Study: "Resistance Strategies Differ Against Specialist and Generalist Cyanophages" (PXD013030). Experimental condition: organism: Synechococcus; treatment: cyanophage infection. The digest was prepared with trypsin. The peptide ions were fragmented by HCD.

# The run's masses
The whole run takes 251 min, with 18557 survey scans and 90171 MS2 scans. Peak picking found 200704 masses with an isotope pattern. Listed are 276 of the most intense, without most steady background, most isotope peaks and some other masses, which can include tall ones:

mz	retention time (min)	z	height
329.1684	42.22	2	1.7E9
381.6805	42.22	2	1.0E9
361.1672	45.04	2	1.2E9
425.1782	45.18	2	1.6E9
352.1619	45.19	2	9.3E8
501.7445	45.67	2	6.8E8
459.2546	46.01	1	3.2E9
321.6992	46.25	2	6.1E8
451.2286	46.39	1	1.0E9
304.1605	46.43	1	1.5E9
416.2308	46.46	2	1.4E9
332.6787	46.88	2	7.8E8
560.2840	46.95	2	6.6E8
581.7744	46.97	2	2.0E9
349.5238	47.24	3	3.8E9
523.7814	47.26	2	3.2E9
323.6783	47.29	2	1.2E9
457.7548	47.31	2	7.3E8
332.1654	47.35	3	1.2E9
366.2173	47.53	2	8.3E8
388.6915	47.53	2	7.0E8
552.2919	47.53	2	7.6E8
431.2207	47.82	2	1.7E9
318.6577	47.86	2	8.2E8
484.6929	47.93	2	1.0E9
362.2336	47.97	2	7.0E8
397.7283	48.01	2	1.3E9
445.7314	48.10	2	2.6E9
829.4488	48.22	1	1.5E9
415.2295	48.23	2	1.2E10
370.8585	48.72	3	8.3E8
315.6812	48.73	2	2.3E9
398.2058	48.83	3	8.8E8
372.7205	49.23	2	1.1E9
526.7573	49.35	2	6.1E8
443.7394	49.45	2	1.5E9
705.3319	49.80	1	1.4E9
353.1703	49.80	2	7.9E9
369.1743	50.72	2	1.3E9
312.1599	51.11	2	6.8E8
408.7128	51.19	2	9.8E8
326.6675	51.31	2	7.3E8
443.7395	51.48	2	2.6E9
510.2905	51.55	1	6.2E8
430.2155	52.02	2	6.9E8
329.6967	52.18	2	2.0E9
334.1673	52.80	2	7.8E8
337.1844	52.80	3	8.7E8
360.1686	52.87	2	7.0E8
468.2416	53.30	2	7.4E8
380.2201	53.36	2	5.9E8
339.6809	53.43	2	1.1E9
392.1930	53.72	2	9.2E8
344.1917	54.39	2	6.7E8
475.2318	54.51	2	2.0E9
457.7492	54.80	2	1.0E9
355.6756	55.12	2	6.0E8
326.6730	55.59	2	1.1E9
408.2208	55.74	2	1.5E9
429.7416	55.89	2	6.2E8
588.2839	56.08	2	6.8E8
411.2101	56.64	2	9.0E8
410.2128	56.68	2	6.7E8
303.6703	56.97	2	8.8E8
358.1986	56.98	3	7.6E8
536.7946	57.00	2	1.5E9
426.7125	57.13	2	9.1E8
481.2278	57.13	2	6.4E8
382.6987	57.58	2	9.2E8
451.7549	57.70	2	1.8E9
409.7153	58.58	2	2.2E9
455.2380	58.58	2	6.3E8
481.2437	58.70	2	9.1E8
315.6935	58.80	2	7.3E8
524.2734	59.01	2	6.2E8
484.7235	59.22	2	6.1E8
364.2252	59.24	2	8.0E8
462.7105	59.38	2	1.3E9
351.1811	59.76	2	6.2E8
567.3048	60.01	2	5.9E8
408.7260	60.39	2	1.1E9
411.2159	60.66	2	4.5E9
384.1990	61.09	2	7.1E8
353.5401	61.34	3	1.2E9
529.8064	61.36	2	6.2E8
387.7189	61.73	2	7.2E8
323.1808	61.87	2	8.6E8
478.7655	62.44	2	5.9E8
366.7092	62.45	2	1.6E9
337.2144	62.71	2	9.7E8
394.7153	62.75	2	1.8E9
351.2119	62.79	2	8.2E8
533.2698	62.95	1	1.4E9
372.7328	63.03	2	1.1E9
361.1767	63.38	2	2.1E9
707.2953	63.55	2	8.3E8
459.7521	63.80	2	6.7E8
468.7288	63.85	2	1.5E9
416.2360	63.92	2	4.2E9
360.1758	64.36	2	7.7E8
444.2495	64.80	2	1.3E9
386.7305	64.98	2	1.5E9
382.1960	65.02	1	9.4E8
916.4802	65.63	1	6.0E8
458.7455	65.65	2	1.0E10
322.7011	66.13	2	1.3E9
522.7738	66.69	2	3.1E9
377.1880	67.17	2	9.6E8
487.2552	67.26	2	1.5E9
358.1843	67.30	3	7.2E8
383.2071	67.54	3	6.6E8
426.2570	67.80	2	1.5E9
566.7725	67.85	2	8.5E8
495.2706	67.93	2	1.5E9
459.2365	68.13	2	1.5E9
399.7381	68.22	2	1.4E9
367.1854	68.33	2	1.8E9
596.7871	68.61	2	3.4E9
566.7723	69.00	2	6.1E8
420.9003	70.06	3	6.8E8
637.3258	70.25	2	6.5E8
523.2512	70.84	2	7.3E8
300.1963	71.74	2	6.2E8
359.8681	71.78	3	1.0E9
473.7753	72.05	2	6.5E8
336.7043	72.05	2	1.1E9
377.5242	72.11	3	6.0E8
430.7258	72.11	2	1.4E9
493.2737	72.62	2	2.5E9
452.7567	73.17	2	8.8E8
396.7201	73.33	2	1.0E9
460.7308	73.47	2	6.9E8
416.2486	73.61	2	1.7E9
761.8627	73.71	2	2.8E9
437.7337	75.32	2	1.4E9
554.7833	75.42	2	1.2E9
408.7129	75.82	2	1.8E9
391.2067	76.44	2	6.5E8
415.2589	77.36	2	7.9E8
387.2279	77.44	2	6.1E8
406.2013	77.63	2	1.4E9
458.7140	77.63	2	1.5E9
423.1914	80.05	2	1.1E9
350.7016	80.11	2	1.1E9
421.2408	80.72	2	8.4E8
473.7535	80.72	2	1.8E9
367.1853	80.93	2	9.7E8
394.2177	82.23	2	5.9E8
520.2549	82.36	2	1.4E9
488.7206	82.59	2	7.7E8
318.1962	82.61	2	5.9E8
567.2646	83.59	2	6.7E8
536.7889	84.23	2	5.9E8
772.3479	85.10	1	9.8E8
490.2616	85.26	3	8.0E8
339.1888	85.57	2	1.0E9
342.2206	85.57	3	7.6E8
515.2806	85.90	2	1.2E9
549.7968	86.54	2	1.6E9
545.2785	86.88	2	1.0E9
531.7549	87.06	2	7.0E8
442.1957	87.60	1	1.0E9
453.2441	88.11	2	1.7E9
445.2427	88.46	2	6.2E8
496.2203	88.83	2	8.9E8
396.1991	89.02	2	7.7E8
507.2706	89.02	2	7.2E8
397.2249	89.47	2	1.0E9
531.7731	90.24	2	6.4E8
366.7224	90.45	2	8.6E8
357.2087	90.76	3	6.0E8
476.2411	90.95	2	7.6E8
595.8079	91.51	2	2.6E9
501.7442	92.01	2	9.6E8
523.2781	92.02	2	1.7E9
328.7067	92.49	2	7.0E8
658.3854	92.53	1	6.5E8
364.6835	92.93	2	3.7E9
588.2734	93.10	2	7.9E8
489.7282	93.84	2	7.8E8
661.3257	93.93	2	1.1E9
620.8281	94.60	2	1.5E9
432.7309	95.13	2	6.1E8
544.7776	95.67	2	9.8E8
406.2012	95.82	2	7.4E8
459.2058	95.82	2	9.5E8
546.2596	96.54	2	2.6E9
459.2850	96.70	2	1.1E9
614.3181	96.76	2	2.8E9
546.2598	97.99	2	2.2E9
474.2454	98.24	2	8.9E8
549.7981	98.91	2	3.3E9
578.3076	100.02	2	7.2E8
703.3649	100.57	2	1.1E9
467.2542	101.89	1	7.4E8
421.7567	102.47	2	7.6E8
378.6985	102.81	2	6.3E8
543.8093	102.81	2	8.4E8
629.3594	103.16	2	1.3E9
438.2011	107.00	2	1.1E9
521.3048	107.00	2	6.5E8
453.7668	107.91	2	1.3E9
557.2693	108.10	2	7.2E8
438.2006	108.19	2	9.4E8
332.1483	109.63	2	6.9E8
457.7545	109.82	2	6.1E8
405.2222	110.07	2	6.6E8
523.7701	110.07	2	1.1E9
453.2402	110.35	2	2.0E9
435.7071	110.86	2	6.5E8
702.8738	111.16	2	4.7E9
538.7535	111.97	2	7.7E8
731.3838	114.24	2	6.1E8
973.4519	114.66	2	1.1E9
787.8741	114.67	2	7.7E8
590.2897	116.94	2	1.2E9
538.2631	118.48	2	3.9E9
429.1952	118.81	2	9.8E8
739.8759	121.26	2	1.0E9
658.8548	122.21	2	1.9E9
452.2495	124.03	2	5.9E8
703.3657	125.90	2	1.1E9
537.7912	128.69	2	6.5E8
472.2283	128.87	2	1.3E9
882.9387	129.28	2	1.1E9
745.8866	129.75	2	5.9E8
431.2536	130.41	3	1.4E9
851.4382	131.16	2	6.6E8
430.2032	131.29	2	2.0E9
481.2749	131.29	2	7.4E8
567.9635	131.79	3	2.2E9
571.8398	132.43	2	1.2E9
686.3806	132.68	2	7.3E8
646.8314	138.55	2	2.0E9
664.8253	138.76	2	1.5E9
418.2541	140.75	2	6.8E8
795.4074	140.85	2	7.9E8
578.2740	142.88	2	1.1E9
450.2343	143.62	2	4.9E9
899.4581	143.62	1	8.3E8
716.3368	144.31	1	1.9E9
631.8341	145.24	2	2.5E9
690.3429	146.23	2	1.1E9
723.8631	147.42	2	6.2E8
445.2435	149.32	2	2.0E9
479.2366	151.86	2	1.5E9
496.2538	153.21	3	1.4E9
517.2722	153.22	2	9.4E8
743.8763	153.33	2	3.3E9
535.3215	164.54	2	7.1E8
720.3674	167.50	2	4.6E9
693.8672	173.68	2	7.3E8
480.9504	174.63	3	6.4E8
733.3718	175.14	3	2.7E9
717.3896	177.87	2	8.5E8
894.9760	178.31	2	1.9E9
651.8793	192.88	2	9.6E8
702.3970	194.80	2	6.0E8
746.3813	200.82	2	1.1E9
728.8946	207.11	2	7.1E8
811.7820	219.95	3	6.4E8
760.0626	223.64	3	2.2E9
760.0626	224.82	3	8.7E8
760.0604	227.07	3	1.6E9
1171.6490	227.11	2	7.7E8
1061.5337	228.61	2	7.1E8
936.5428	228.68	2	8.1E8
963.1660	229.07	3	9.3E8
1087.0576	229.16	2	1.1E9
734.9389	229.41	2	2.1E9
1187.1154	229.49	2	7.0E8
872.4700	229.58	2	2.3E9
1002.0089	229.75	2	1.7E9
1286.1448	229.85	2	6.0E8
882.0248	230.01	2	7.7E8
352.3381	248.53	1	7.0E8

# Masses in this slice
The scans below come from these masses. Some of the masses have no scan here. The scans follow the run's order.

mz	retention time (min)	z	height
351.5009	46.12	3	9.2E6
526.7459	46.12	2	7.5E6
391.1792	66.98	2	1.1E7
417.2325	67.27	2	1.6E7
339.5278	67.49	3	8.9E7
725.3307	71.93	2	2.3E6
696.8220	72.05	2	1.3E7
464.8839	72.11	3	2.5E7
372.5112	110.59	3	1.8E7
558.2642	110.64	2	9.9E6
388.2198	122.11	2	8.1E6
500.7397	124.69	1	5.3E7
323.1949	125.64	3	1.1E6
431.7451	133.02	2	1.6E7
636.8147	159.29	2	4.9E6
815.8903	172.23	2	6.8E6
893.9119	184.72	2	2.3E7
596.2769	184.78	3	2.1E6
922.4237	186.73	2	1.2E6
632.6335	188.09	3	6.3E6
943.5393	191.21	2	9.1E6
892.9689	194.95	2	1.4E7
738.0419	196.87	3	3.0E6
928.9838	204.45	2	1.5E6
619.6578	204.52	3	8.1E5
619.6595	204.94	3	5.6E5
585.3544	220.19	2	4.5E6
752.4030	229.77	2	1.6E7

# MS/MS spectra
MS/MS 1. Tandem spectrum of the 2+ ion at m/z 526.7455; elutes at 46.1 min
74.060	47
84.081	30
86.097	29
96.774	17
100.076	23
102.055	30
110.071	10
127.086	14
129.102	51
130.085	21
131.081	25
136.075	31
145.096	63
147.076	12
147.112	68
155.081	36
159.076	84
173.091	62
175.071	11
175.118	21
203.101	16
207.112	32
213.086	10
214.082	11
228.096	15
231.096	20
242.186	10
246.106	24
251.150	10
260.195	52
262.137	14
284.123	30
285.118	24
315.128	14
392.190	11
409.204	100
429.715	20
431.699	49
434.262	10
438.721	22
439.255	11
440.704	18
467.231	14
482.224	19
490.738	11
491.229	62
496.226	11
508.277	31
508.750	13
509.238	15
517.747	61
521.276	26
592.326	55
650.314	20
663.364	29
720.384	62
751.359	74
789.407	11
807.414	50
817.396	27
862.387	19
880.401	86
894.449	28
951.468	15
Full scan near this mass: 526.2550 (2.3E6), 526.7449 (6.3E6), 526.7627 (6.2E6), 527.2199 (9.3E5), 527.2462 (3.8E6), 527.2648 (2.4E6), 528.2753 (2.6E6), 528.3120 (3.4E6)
Ions assigned: y1+ at 147.112, y2+ at 262.137, y4+ at 521.276, y5+ at 650.314, y6+ at 751.359, y7+ at 880.401, y7++ at 440.704, y8++ at 491.229, b2+ at 173.091, y1-H2O+ at 129.102, y1-NH3+ at 130.085, y7-H2O+ at 862.387, y7-H2O++ at 431.699, y8-H2O++ at 482.224, b2-H2O+ at 155.081, b3-H2O+ at 284.123, a2+ at 145.096, precursor-H2O++ at 517.747, T immonium at 74.060, K-NH3 immonium at 84.081, E immonium at 102.055
Top hit: ATETEMKDK
ID confidence: almost certain, 99%
Alternatives: none

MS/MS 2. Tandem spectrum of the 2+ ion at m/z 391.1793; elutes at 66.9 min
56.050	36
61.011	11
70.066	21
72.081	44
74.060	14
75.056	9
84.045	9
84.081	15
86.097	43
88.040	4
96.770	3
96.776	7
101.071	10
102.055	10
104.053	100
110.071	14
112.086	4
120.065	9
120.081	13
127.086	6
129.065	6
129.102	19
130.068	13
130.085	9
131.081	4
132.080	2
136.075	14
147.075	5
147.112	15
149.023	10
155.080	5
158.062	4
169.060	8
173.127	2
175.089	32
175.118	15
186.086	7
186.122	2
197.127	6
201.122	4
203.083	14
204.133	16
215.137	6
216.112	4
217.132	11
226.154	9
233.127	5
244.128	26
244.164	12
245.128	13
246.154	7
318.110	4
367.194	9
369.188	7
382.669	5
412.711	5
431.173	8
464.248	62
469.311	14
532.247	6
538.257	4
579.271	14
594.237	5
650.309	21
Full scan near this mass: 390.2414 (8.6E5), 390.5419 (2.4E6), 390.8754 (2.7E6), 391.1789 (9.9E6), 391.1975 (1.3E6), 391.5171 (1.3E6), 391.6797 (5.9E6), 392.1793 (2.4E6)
Ions assigned: y1+ at 147.112, y2+ at 204.133, y3+ at 367.194, y4+ at 464.248, y5+ at 579.271, y6+ at 650.309, b2+ at 203.083, b3+ at 318.110, y1-H2O+ at 129.102, y1-NH3+ at 130.085, y2-H2O+ at 186.122, a2+ at 175.089, precursor-NH3++ at 382.669, P immonium at 70.066, K-NH3 immonium at 84.081, D immonium at 88.040, M immonium at 104.053, Y immonium at 136.075
Top hit: MADPYGK
ID confidence: almost certain, 99%
Alternatives: none

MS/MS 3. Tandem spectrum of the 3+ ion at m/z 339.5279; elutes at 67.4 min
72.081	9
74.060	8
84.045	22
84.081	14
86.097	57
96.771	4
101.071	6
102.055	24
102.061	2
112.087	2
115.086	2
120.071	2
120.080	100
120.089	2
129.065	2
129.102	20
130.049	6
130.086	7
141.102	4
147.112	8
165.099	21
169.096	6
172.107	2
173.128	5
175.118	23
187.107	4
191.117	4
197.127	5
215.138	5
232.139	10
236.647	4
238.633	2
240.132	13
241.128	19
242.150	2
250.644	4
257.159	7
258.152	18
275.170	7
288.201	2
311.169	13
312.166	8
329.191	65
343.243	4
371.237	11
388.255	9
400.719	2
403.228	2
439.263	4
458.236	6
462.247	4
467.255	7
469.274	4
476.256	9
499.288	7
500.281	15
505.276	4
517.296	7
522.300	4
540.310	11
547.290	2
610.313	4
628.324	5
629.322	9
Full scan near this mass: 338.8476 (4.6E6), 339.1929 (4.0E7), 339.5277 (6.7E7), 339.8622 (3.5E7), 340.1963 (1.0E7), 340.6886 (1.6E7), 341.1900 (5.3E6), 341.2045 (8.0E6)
Ions assigned: y1+ at 147.112, y1++ at 74.060, y2+ at 275.170, y3+ at 388.255, y4+ at 517.296, b3+ at 371.237, b4+ at 500.281, b4++ at 250.644, b5+ at 629.322, y1-H2O+ at 129.102, y1-NH3+ at 130.086, y2-H2O+ at 257.159, y4-H2O+ at 499.288, y5-H2O+ at 628.324, a3+ at 343.243, E-H2O immonium at 84.045, K-NH3 immonium at 84.081, L/I immonium at 86.097, Q immonium at 101.071, E immonium at 102.055, R-NH3 immonium at 112.087
Top hit: IRTEELQK
ID confidence: almost certain, 98%
Alternatives: none

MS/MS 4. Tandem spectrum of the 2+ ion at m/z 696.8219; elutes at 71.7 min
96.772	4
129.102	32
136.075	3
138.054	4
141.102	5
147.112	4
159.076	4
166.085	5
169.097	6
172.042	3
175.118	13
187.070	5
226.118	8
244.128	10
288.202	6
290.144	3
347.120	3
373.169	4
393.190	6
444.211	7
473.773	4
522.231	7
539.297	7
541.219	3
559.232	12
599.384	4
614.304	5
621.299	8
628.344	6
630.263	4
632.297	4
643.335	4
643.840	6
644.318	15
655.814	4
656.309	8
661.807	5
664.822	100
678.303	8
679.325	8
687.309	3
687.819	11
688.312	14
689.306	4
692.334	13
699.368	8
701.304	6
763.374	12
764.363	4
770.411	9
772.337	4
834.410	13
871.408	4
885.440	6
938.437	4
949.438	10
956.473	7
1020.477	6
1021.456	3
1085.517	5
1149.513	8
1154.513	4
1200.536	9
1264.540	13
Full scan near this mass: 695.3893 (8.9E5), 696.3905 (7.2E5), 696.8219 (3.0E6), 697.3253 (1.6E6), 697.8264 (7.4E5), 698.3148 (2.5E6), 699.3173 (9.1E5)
Ions assigned: y1+ at 175.118, y3+ at 393.190, y4+ at 522.231, y5+ at 621.299, y6+ at 692.334, y7+ at 763.374, y8+ at 834.410, y9+ at 949.438, y10+ at 1020.477, y11+ at 1149.513, y12+ at 1264.540, b2+ at 244.128, b3+ at 373.169, b4+ at 444.211, b5+ at 559.232, b6+ at 630.263, b7+ at 701.304, b8+ at 772.337, b9+ at 871.408, y8-CH4SO+ at 770.411, y9-CH4SO+ at 885.440, y10-CH4SO+ at 956.473, y11-CH4SO+ at 1085.517, y12-CH4SO+ at 1200.536, b2-H2O+ at 226.118, b5-H2O+ at 541.219, precursor-CH4SO++ at 664.822, precursor-H2O++ at 687.819, precursor-NH3++ at 688.312
Top hit: KDEADAAAVEAM(ox)R
ID confidence: almost certain, 99%
Alternatives: none

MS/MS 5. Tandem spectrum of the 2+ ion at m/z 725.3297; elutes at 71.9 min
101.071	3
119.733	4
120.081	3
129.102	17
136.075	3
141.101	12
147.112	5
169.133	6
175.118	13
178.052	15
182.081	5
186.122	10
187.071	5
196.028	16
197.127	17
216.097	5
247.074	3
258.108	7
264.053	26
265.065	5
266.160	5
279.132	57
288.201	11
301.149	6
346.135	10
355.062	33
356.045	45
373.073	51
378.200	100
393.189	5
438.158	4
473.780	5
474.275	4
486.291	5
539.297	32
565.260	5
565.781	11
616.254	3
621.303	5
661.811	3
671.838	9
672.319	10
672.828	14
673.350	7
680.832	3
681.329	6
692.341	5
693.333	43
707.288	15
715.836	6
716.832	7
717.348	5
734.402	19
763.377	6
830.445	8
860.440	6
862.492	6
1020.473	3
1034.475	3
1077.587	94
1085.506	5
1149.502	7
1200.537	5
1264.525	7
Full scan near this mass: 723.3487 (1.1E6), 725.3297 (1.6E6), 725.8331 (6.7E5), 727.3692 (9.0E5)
Ions assigned: y1+ at 175.118, y3+ at 393.189, y5+ at 621.303, y6+ at 692.341, y7+ at 763.377, y10+ at 1020.473, y11+ at 1149.502, y12+ at 1264.525, b2+ at 301.149, b5+ at 616.254, y12-CH4SO+ at 1200.537, precursor-CH4SO++ at 693.333, precursor-NH3++ at 716.832
Top hit: K(cam)DEADAAAVEAM(ox)R
ID confidence: less likely, 35%
Alternatives: none

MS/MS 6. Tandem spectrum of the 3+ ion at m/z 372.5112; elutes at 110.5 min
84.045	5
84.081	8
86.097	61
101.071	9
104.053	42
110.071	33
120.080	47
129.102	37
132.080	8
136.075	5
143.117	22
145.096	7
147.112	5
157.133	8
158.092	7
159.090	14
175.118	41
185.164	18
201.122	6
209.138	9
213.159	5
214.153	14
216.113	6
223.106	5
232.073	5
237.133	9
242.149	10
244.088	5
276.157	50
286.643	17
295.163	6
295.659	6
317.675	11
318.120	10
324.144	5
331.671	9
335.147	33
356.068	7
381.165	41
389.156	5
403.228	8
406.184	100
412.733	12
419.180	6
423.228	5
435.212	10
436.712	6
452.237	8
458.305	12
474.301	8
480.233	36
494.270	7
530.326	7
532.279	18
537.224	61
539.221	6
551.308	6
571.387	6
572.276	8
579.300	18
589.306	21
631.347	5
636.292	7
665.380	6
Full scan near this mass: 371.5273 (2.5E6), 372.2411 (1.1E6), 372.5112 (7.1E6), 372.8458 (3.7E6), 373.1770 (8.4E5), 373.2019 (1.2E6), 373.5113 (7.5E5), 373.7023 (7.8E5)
Ions assigned: y1+ at 175.118, y2+ at 335.147, y3+ at 406.184, y4+ at 537.224, y5+ at 636.292, y7++ at 436.712, b3+ at 381.165, b4+ at 480.233, b5+ at 579.300, y1-NH3+ at 158.092, y2-NH3+ at 318.120, y3-NH3+ at 389.156, a2+ at 216.113, a4+ at 452.237, a5+ at 551.308, internal HV-CO at 209.138, internal AC(cam) at 232.073, internal HV at 237.133, internal WH at 324.144, M immonium at 104.053, H immonium at 110.071, W immonium at 159.090
Top hit: GWHVVMAC(cam)R
ID confidence: almost certain, 99%
Alternatives: none

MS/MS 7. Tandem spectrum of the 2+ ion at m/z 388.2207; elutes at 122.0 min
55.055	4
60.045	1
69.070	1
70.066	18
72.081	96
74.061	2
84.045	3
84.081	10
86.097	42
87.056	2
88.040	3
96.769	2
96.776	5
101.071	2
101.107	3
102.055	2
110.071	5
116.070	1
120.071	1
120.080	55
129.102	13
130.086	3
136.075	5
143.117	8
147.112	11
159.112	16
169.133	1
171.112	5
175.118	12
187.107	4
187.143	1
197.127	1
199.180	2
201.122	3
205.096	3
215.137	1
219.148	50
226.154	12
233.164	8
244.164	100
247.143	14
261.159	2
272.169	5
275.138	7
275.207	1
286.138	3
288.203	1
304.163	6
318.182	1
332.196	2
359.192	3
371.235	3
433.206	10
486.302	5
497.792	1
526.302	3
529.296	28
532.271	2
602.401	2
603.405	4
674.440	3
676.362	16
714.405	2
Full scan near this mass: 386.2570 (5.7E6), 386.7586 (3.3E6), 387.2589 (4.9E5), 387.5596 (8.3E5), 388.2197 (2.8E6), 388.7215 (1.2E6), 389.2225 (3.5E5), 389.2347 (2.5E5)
Ions assigned: y1+ at 147.112, y2+ at 244.164, y3+ at 359.192, y5+ at 529.296, y6+ at 676.362, b2+ at 247.143, b3+ at 304.163, b5+ at 532.271, y1-H2O+ at 129.102, y1-NH3+ at 130.086, y2-H2O+ at 226.154, a2+ at 219.148, internal GL-CO at 143.117, internal GL at 171.112, internal FG at 205.096, internal GLD at 286.138, internal FGLD at 433.206, P immonium at 70.066, V immonium at 72.081, K-NH3 immonium at 84.081, L/I immonium at 86.097, D immonium at 88.040, K immonium at 101.107, F immonium at 120.080
Top hit: VFGLDPK
ID confidence: almost certain, 99%
Alternatives: none

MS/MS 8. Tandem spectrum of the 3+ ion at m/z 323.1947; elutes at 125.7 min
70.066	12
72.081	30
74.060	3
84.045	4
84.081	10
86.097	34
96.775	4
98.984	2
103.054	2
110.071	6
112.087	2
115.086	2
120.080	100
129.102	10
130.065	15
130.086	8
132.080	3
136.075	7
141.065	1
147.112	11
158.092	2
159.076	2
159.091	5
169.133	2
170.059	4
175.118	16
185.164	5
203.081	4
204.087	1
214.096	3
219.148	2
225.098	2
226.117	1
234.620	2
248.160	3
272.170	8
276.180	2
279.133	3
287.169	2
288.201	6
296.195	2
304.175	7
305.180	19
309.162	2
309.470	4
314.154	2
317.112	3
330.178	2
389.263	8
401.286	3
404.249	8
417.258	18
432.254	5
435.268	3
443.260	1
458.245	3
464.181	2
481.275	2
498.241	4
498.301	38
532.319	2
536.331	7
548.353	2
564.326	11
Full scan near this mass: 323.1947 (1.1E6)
Ions assigned: y1+ at 147.112, y1++ at 74.060, y2+ at 248.160, y3+ at 305.180, y4+ at 404.249, b2+ at 304.175, b3+ at 417.258, b4+ at 564.326, y1-H2O+ at 129.102, y1-NH3+ at 130.086, y3-H2O+ at 287.169, a2+ at 276.180, a3+ at 389.263, a4+ at 536.331, internal GT-H2O at 141.065, internal GT at 159.076, V immonium at 72.081, K-NH3 immonium at 84.081, L/I immonium at 86.097, R-NH3 immonium at 112.087, F immonium at 120.080
Top hit: RFLFVGTK
ID confidence: almost certain, 99%
Alternatives: none

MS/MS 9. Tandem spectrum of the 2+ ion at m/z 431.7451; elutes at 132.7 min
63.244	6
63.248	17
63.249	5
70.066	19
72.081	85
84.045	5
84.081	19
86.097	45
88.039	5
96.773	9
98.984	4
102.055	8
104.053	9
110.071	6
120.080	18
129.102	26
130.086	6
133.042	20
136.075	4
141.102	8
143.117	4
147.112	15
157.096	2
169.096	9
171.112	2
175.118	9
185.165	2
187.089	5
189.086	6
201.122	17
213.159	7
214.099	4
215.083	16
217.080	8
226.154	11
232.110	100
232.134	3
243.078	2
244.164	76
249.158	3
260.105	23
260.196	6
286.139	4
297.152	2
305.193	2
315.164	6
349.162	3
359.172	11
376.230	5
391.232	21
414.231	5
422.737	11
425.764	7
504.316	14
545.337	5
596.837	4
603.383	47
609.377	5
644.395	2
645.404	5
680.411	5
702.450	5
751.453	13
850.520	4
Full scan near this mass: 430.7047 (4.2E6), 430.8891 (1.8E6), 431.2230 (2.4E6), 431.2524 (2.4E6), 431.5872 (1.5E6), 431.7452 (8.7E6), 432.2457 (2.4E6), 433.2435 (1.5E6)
Ions assigned: y1+ at 147.112, y2+ at 244.164, y3+ at 391.232, y4+ at 504.316, y5+ at 603.383, y6+ at 702.450, b2+ at 260.105, b3+ at 359.172, y1-H2O+ at 129.102, y1-NH3+ at 130.086, y2-H2O+ at 226.154, a1+ at 133.042, a2+ at 232.110, precursor-H2O++ at 422.737, internal VL-CO at 185.165, internal VL at 213.159, P immonium at 70.066, V immonium at 72.081, K-NH3 immonium at 84.081, L/I immonium at 86.097, F immonium at 120.080
Top hit: C(cam)VVLFPK
ID confidence: almost certain, 99%
Alternatives: none

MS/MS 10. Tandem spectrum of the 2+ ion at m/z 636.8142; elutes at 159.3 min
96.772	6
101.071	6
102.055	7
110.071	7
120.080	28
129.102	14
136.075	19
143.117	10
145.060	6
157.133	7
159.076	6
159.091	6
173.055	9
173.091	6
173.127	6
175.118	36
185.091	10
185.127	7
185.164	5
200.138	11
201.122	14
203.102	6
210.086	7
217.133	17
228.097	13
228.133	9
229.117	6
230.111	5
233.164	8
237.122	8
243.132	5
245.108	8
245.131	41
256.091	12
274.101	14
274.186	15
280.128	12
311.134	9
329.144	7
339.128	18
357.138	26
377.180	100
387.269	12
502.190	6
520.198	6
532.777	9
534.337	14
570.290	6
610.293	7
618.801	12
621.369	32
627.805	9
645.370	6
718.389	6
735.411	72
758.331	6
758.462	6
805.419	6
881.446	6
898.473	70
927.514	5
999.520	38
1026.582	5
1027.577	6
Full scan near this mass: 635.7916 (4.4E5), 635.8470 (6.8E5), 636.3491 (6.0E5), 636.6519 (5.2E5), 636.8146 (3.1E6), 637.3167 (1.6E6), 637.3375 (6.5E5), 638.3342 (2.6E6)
Ions assigned: y1+ at 175.118, y2+ at 274.186, y3+ at 387.269, y4+ at 534.337, y5+ at 621.369, y6+ at 735.411, y7+ at 898.473, y8+ at 999.520, b2+ at 173.055, b3+ at 274.101, y6-NH3+ at 718.389, y7-NH3+ at 881.446, y10-H2O++ at 570.290, b3-H2O+ at 256.091, b4-H2O+ at 357.138, b5-H2O+ at 520.198, a2+ at 145.060, precursor-H2O++ at 627.805, internal GT at 159.076, internal TT-H2O at 185.091, internal TT at 203.102, F immonium at 120.080, Y immonium at 136.075
Top hit: N(deam)GTTYNSFLVR
ID confidence: almost certain, 99%
Alternatives: none

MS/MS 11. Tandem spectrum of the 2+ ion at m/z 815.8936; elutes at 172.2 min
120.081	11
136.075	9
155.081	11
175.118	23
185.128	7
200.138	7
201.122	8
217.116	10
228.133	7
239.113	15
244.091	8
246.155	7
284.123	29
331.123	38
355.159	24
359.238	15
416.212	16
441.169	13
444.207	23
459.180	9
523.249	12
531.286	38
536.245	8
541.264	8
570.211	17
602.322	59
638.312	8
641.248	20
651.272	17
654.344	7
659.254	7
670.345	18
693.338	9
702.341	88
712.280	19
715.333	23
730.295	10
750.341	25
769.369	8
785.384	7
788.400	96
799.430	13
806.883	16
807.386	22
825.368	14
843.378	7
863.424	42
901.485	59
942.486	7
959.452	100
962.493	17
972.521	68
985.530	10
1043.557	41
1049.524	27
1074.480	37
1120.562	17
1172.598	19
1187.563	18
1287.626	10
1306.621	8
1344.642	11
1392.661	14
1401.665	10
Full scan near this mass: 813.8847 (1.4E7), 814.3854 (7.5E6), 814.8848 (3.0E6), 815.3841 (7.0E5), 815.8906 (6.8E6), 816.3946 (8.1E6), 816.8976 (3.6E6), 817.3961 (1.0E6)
Ions assigned: y1+ at 175.118, y6+ at 715.333, y8+ at 959.452, y9+ at 1074.480, y10+ at 1187.563, b3+ at 331.123, b4+ at 444.207, b7+ at 769.369, a4+ at 416.212, precursor-H2O++ at 806.883, F immonium at 120.081, precursor-H2O++ iso1 at 807.386
Top hit: TDNLLDPFPEEANR
ID confidence: highly likely, 90%
Alternatives: none

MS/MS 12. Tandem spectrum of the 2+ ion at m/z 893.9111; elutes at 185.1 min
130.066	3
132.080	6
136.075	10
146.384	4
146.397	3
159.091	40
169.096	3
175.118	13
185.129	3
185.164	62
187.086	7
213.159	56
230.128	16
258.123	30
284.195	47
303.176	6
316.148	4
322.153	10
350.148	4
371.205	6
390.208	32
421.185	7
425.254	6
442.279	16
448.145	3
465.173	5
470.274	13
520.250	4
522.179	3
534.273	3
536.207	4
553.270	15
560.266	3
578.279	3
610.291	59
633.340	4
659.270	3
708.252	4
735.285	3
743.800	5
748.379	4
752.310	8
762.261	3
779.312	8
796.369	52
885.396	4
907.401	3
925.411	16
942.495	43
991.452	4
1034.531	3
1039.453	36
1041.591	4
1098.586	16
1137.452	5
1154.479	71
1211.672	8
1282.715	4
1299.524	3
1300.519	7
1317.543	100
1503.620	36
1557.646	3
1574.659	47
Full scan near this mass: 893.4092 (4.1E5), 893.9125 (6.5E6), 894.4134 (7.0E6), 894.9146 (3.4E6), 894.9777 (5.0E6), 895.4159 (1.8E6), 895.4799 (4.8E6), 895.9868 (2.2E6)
Ions assigned: y1+ at 175.118, y2+ at 303.176, y3+ at 390.208, y4+ at 553.270, y5+ at 610.291, y6+ at 796.369, y7+ at 925.411, y8+ at 1039.453, y9+ at 1154.479, y10+ at 1317.543, y10++ at 659.270, y11+ at 1503.620, y11++ at 752.310, y12+ at 1574.659, b2+ at 213.159, b3+ at 284.195, b4+ at 470.274, b5+ at 633.340, b8+ at 991.452, y7-H2O+ at 907.401, y9-NH3+ at 1137.452, y10-H2O+ at 1299.524, y10-NH3+ at 1300.519, y11-NH3++ at 743.800, y12-NH3++ at 779.312, a2+ at 185.164, a4+ at 442.279, precursor-NH3++ at 885.396, internal IA at 185.129, internal AW-CO at 230.128, internal AW at 258.123, internal WY-CO at 322.153, internal WY at 350.148, internal IAW at 371.205, internal AWY at 421.185, internal WYD at 465.173, internal YDNE at 522.179, internal AWYD at 536.207, Y immonium at 136.075, W immonium at 159.091
Top hit: VIAWYDNEWGYSQR
ID confidence: almost certain, 99%
Alternatives: none

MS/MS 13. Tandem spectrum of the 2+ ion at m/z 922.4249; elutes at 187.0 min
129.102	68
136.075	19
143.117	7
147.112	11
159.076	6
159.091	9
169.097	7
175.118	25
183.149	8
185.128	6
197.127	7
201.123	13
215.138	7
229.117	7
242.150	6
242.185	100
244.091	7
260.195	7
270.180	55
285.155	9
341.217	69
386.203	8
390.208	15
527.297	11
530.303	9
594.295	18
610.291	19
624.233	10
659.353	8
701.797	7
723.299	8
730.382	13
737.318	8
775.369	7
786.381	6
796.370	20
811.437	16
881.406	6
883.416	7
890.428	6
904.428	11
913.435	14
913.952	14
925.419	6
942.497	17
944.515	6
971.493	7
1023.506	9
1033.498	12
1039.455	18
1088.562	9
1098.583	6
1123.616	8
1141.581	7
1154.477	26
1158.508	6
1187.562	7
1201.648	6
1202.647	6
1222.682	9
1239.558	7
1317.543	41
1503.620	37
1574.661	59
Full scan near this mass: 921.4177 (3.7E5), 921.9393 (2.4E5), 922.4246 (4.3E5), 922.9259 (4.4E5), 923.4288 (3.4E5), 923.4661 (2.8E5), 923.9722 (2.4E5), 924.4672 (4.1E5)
Compared with scan 12, the neutral mass is about 57.03 Da heavier. Recurring here: that scan's y5+, y6+, y7+, y8+, y9+, y10+, y11+ and y12+. Shifted by that mass: that scan's b2+ to 270.180, b3+ to 341.217, b4+ to 527.297.
Ions assigned: y1+ at 175.118, y3+ at 390.208, y5+ at 610.291, y6+ at 796.370, y7+ at 925.419, y8+ at 1039.455, y9+ at 1154.477, y10+ at 1317.543, y11+ at 1503.620, y12+ at 1574.661, b2+ at 270.180, b3+ at 341.217, b4+ at 527.297, a1+ at 129.102, a2+ at 242.185, internal IA at 185.128, internal NE at 244.091, Y immonium at 136.075, W immonium at 159.091
Top hit: (cam)-VIAWYDNEWGYSQR
ID confidence: more likely than not, 70%
Alternatives: none

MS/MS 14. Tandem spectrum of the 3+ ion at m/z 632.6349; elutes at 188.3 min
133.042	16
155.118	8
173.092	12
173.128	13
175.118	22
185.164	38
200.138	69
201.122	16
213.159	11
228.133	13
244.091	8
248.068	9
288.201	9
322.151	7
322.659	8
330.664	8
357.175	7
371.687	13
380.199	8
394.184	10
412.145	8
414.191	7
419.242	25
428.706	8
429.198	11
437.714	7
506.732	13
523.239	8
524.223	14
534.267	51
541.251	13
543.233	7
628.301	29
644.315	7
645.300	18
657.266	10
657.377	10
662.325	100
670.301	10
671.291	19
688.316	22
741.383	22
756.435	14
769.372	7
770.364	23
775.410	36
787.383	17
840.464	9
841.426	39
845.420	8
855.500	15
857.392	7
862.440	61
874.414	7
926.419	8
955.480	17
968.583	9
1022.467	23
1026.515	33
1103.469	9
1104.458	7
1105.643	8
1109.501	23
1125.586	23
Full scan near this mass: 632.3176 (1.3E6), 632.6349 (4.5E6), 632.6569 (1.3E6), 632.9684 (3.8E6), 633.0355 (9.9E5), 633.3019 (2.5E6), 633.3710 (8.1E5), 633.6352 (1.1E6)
Ions assigned: y1+ at 175.118, y2+ at 288.201, y3+ at 419.242, y4+ at 534.267, y5+ at 662.325, y6+ at 775.410, y7+ at 862.440, y8+ at 1022.467, y9+ at 1109.501, b3+ at 394.184, b4+ at 541.251, b5+ at 688.316, b6+ at 787.383, b7+ at 874.414, b7++ at 437.714, y5-H2O+ at 644.315, y5-NH3+ at 645.300, y5-H2O++ at 322.659, y7-NH3+ at 845.420, b4-H2O+ at 523.239, b4-NH3+ at 524.223, b5-H2O+ at 670.301, b5-NH3+ at 671.291, b6-H2O+ at 769.372, b6-NH3+ at 770.364, b7-NH3+ at 857.392, b7-H2O++ at 428.706, b7-NH3++ at 429.198, b9-H2O+ at 1103.469, b9-NH3+ at 1104.458, internal SL-CO at 173.128, internal SL at 201.122, internal QD at 244.091, internal SC(cam) at 248.068, internal LQD at 357.175, C(cam) immonium at 133.042
Top hit: QQHFFVSC(cam)SLQDMIR
ID confidence: more likely than not, 65%
Alternatives: QQHFFVSC(cam)SLQDMLR (less likely, 35%)

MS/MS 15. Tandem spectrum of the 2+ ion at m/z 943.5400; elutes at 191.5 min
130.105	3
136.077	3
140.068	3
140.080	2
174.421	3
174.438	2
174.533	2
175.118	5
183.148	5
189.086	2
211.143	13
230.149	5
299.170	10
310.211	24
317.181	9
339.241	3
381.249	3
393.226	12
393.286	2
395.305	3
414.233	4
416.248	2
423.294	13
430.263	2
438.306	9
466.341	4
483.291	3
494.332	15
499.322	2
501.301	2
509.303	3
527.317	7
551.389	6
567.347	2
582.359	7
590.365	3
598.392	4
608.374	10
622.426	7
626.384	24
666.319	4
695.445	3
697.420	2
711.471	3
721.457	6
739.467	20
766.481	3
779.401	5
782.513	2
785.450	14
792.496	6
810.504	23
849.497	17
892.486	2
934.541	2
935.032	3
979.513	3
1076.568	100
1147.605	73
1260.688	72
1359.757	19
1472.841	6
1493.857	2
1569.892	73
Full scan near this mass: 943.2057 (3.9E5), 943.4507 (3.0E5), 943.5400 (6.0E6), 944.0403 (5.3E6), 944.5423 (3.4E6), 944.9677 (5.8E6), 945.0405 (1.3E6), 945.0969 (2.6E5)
Ions assigned: nothing assigned
Top hit: no peptide assigned

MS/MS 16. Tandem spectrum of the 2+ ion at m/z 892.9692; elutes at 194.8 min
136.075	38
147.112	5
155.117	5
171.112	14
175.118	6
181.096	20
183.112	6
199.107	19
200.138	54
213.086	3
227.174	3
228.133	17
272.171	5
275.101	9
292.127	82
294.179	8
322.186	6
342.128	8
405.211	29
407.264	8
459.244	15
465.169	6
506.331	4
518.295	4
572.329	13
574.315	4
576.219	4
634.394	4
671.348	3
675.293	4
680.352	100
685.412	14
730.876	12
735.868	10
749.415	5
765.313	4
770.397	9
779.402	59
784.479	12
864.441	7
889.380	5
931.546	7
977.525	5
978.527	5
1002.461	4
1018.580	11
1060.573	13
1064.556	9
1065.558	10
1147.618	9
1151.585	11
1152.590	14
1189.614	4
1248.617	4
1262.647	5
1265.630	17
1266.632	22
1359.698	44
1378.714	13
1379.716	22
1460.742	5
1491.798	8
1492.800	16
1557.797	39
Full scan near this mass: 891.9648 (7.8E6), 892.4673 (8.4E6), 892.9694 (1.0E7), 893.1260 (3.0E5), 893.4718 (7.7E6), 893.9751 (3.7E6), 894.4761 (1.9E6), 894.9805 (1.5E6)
Ions assigned: y1+ at 175.118, y2+ at 322.186, y3+ at 459.244, y4+ at 572.329, y5+ at 685.412, y6+ at 784.479, y7+ at 931.546, y8+ at 1018.580, y9+ at 1147.618, y9++ at 574.315, y10+ at 1262.647, y11+ at 1359.698, y11++ at 680.352, y12+ at 1460.742, y12++ at 730.876, y13+ at 1557.797, y13++ at 779.402, b2+ at 228.133, y11-H2O++ at 671.348, y13-H2O++ at 770.397, a2+ at 200.138, internal PT-CO at 171.112, internal PT-H2O at 181.096, internal PT at 199.107, internal PD at 213.086, internal II at 227.174, internal PDE at 342.128, internal PDESFV at 675.293
Top hit: NIPTPDESFVIIHFR
ID confidence: almost certain, 99%
Alternatives: none

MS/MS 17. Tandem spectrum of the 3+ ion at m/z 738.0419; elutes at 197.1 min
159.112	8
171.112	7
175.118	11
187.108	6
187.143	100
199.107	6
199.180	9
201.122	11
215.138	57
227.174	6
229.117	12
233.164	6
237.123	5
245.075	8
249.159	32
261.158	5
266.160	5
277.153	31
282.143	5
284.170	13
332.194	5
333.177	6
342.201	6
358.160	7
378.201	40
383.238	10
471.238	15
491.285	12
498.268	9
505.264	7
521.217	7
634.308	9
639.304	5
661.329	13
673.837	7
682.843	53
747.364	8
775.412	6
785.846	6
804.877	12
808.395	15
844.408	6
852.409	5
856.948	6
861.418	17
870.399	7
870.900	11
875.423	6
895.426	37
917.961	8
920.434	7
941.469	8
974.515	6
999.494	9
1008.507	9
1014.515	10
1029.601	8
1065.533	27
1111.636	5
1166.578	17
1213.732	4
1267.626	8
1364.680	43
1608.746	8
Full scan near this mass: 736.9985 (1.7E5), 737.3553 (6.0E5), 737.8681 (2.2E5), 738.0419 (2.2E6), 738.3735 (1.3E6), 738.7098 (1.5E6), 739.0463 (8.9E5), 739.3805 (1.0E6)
Ions assigned: y2+ at 284.170, y3+ at 383.238, y4+ at 498.268, y5+ at 661.329, y6+ at 808.395, y7+ at 895.426, y8+ at 1008.507, y9+ at 1065.533, y10+ at 1166.578, y11+ at 1267.626, y12+ at 1364.680, y12++ at 682.843, y13++ at 747.364, y14+ at 1608.746, y14++ at 804.877, y15++ at 861.418, y16++ at 917.961, y17++ at 999.494, b2+ at 215.138, b3+ at 378.201, b4+ at 491.285, y2-H2O+ at 266.160, y12-H2O++ at 673.837, y15-H2O++ at 852.409, a2+ at 187.143, internal GL at 171.112, internal PT at 199.107, internal LI-CO at 199.180, internal LS at 201.122, internal LI at 227.174, internal ID at 229.117, internal DE at 245.075, internal LY-CO at 249.159, internal LY at 277.153, internal LID at 342.201, internal IDE at 358.160, internal YLID at 505.264
Top hit: TLYLIDEPTTGLSFYDVHK
ID confidence: almost certain, 99%
Alternatives: none

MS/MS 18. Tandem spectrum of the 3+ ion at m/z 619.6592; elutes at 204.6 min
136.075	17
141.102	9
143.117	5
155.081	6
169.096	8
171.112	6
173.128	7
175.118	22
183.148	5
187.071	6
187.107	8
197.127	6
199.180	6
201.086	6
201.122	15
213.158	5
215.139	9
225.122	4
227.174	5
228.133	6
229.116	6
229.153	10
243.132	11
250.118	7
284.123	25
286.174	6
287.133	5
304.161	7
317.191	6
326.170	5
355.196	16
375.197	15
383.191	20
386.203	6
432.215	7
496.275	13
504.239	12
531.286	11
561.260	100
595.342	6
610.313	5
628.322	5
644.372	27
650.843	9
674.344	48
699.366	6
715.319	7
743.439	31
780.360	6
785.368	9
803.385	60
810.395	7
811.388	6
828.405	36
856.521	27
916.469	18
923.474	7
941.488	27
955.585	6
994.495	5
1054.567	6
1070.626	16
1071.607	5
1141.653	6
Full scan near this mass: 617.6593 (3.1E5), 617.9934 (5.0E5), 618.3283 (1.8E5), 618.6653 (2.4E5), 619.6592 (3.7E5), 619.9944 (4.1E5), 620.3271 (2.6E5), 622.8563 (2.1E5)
Ions assigned: y1+ at 175.118, y2+ at 304.161, y3+ at 375.197, y4+ at 504.239, y5+ at 561.260, y6+ at 674.344, y7+ at 803.385, y8+ at 916.469, b2+ at 201.122, b6+ at 628.322, b7+ at 699.366, b8+ at 828.405, b9+ at 941.488, b10+ at 1054.567, y2-NH3+ at 287.133, y7-H2O+ at 785.368, b4-NH3+ at 383.191, b6-H2O+ at 610.313, b8-H2O+ at 810.395, b9-H2O+ at 923.474, a2+ at 173.128, internal LG-CO at 143.117, internal LG at 171.112, internal GE at 187.071, internal LI-CO at 199.180, internal EA at 201.086, internal EL-CO at 215.139, internal EL-H2O at 225.122, internal LI at 227.174, internal QV at 228.133, internal VE at 229.116, internal EL at 243.132, internal SAQV at 386.203
Top hit: ISAQVEAELIELGEAER
ID confidence: almost certain, 99%
Alternatives: none

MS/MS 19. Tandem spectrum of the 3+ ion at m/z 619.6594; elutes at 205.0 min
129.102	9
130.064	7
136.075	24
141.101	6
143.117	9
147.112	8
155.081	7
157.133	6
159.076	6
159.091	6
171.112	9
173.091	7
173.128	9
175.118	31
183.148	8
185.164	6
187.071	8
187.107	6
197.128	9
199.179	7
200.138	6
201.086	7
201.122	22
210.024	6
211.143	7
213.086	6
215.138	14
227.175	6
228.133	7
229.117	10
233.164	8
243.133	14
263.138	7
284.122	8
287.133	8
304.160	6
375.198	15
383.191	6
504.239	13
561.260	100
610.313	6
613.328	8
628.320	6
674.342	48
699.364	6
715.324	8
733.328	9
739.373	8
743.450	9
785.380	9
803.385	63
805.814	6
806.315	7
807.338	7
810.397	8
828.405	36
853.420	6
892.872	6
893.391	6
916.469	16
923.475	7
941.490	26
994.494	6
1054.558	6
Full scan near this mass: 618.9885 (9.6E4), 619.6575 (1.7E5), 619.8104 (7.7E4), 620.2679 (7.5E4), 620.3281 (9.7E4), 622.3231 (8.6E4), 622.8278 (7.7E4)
Same precursor as scan 18 and at about the same time. The peaks in common include that scan's y1+, y2+, y3+, y4+, y5+, y6+, y7+ and y8+.
Ions assigned: y1+ at 175.118, y2+ at 304.160, y3+ at 375.198, y4+ at 504.239, y5+ at 561.260, y6+ at 674.342, y7+ at 803.385, y8+ at 916.469, b2+ at 201.122, b7+ at 699.364, b8+ at 828.405, b9+ at 941.490, y2-NH3+ at 287.133, y7-H2O+ at 785.380, b4-NH3+ at 383.191, b6-H2O+ at 610.313, b8-H2O+ at 810.397, b9-H2O+ at 923.475, a2+ at 173.128, internal LG-CO at 143.117, internal SA at 159.076, internal LG at 171.112, internal EA-CO at 173.091, internal GE at 187.071, internal LI-CO at 199.179, internal QV-CO at 200.138, internal EA at 201.086, internal EL-CO at 215.138, internal LI at 227.175, internal QV at 228.133, internal VE at 229.117, internal EL at 243.133
Top hit: ISAQVEAELIELGEAER
ID confidence: almost certain, 99%
Alternatives: none

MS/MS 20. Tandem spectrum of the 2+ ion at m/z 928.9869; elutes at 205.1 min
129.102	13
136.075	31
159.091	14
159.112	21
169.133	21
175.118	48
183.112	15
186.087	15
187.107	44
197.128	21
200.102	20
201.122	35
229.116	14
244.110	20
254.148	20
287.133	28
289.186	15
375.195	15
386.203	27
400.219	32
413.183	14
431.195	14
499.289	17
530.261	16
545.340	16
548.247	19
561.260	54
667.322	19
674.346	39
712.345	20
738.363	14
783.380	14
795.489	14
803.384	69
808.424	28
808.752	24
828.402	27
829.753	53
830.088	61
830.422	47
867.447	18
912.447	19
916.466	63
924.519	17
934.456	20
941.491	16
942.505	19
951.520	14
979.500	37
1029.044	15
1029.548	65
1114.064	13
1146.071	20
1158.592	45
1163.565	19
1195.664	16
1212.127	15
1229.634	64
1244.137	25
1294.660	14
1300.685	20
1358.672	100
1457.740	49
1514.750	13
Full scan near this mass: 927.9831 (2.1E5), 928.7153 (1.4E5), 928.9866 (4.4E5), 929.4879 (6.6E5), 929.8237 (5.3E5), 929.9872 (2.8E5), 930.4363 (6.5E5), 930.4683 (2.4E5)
Same neutral mass as scan 19, in a different charge state and at about the same time. Recurring here: scan 19's b8+, b9+, y1+, y3+, y5+, y6+, y7+ and y8+.
Ions assigned: y1+ at 175.118, y3+ at 375.195, y5+ at 561.260, y6+ at 674.346, y7+ at 803.384, y8+ at 916.466, y9+ at 1029.548, y10+ at 1158.592, y11+ at 1229.634, y12+ at 1358.672, y13+ at 1457.740, b2+ at 201.122, b4+ at 400.219, b5+ at 499.289, b8+ at 828.402, b9+ at 941.491, y2-NH3+ at 287.133, b2-H2O+ at 183.112, b3-H2O+ at 254.148, internal AQ at 200.102, internal VE at 229.116, internal SAQV at 386.203
Top hit: ISAQVEAELIELGEAER
ID confidence: highly likely, 90%
Alternatives: none

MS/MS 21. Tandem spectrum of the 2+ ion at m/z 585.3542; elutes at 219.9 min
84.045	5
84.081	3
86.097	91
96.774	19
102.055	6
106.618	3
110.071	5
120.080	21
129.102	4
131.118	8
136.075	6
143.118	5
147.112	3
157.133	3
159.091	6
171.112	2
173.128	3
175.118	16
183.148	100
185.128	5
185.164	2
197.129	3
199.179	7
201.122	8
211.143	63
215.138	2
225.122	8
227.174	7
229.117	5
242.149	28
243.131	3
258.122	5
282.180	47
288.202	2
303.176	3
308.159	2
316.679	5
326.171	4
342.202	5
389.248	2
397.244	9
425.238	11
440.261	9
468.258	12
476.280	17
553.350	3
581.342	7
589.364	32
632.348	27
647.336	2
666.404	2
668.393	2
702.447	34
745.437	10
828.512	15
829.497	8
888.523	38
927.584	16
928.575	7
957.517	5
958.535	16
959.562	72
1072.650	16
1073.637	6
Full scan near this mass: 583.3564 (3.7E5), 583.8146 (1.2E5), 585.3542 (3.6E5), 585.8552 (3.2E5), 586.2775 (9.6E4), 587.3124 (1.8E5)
Ions assigned: y1+ at 175.118, y2+ at 288.202, y3+ at 389.248, y4+ at 476.280, y5+ at 589.364, y6+ at 702.447, y7+ at 888.523, y8+ at 959.562, y9+ at 1072.650, b2+ at 211.143, b3+ at 282.180, b4+ at 468.258, b5+ at 581.342, a2+ at 183.148, a4+ at 440.261, a5+ at 553.350, internal LA-CO at 157.133, internal IS-CO at 173.128, internal LA at 185.128, internal TL-H2O at 197.129, internal LI-CO at 199.179, internal IS at 201.122, internal TL at 215.138, internal LI at 227.174, internal AW at 258.122, L/I immonium at 86.097, W immonium at 159.091
Top hit: PLAWLISTLR
ID confidence: almost certain, 99%
Alternatives: none

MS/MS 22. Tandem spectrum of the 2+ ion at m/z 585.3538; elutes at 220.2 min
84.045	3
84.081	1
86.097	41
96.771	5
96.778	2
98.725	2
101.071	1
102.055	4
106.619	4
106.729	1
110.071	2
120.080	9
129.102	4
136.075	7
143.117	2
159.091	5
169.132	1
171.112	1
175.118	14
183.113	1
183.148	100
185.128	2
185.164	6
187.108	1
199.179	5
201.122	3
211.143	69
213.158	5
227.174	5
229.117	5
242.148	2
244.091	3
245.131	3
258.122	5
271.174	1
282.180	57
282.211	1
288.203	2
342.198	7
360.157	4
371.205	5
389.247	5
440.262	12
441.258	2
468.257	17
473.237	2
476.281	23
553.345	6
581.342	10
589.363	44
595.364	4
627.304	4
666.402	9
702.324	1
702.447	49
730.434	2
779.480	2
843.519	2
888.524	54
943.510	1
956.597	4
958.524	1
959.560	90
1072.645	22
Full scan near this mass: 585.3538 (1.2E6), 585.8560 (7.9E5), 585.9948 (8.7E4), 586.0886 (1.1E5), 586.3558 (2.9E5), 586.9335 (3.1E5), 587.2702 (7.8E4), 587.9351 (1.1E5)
Same precursor as scan 21 and at about the same time. The peaks in common include scan 21's y2+, y3+, y4+, y5+, y6+, y7+, y8+ and y9+.
Ions assigned: y1+ at 175.118, y2+ at 288.203, y3+ at 389.247, y4+ at 476.281, y5+ at 589.363, y6+ at 702.447, y7+ at 888.524, y8+ at 959.560, y9+ at 1072.645, b2+ at 211.143, b3+ at 282.180, b4+ at 468.257, b5+ at 581.342, y2-NH3+ at 271.174, a2+ at 183.148, a4+ at 440.262, a5+ at 553.345, internal IS-H2O at 183.113, internal LA at 185.128, internal LI-CO at 199.179, internal IS at 201.122, internal LI at 227.174, internal AW at 258.122, internal LAW at 371.205, L/I immonium at 86.097, W immonium at 159.091
Top hit: PLAWLISTLR
ID confidence: almost certain, 99%
Alternatives: none

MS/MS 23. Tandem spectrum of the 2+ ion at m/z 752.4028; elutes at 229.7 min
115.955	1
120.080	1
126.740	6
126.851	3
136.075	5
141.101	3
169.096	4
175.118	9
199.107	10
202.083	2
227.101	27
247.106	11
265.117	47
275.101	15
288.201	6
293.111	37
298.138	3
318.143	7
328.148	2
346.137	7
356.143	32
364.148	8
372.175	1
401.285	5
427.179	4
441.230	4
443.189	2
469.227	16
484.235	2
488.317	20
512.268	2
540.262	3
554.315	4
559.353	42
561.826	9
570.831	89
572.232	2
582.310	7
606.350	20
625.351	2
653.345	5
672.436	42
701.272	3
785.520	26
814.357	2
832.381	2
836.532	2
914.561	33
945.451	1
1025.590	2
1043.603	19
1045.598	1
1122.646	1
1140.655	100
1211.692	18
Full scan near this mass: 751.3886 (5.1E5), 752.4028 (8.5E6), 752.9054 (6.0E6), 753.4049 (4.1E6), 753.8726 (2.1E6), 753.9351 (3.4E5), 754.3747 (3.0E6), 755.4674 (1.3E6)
Ions assigned: nothing assigned
Top hit: no reliable match

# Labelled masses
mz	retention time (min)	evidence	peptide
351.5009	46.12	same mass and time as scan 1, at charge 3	ATETEMKDK
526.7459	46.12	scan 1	ATETEMKDK
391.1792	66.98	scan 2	MADPYGK
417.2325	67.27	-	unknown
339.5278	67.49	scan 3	IRTEELQK
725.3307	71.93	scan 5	K(cam)DEADAAAVEAM(ox)R (only a guess)
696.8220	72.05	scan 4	KDEADAAAVEAM(ox)R
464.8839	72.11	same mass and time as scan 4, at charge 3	KDEADAAAVEAM(ox)R
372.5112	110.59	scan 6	GWHVVMAC(cam)R
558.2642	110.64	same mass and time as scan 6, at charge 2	GWHVVMAC(cam)R
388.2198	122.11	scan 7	VFGLDPK
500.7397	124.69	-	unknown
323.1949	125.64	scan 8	RFLFVGTK
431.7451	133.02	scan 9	C(cam)VVLFPK
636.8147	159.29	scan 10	N(deam)GTTYNSFLVR
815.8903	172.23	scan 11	TDNLLDPFPEEANR
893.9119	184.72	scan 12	VIAWYDNEWGYSQR
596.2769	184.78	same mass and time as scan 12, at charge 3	VIAWYDNEWGYSQR
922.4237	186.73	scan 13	(cam)-VIAWYDNEWGYSQR (uncertain)
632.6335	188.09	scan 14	QQHFFVSC(cam)SLQDMIR (I or L uncertain)
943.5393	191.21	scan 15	unknown
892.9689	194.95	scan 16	NIPTPDESFVIIHFR
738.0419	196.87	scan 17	TLYLIDEPTTGLSFYDVHK
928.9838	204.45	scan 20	ISAQVEAELIELGEAER
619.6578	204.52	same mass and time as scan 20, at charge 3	ISAQVEAELIELGEAER
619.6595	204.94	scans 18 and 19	ISAQVEAELIELGEAER
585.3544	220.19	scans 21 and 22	PLAWLISTLR
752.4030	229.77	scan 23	unknown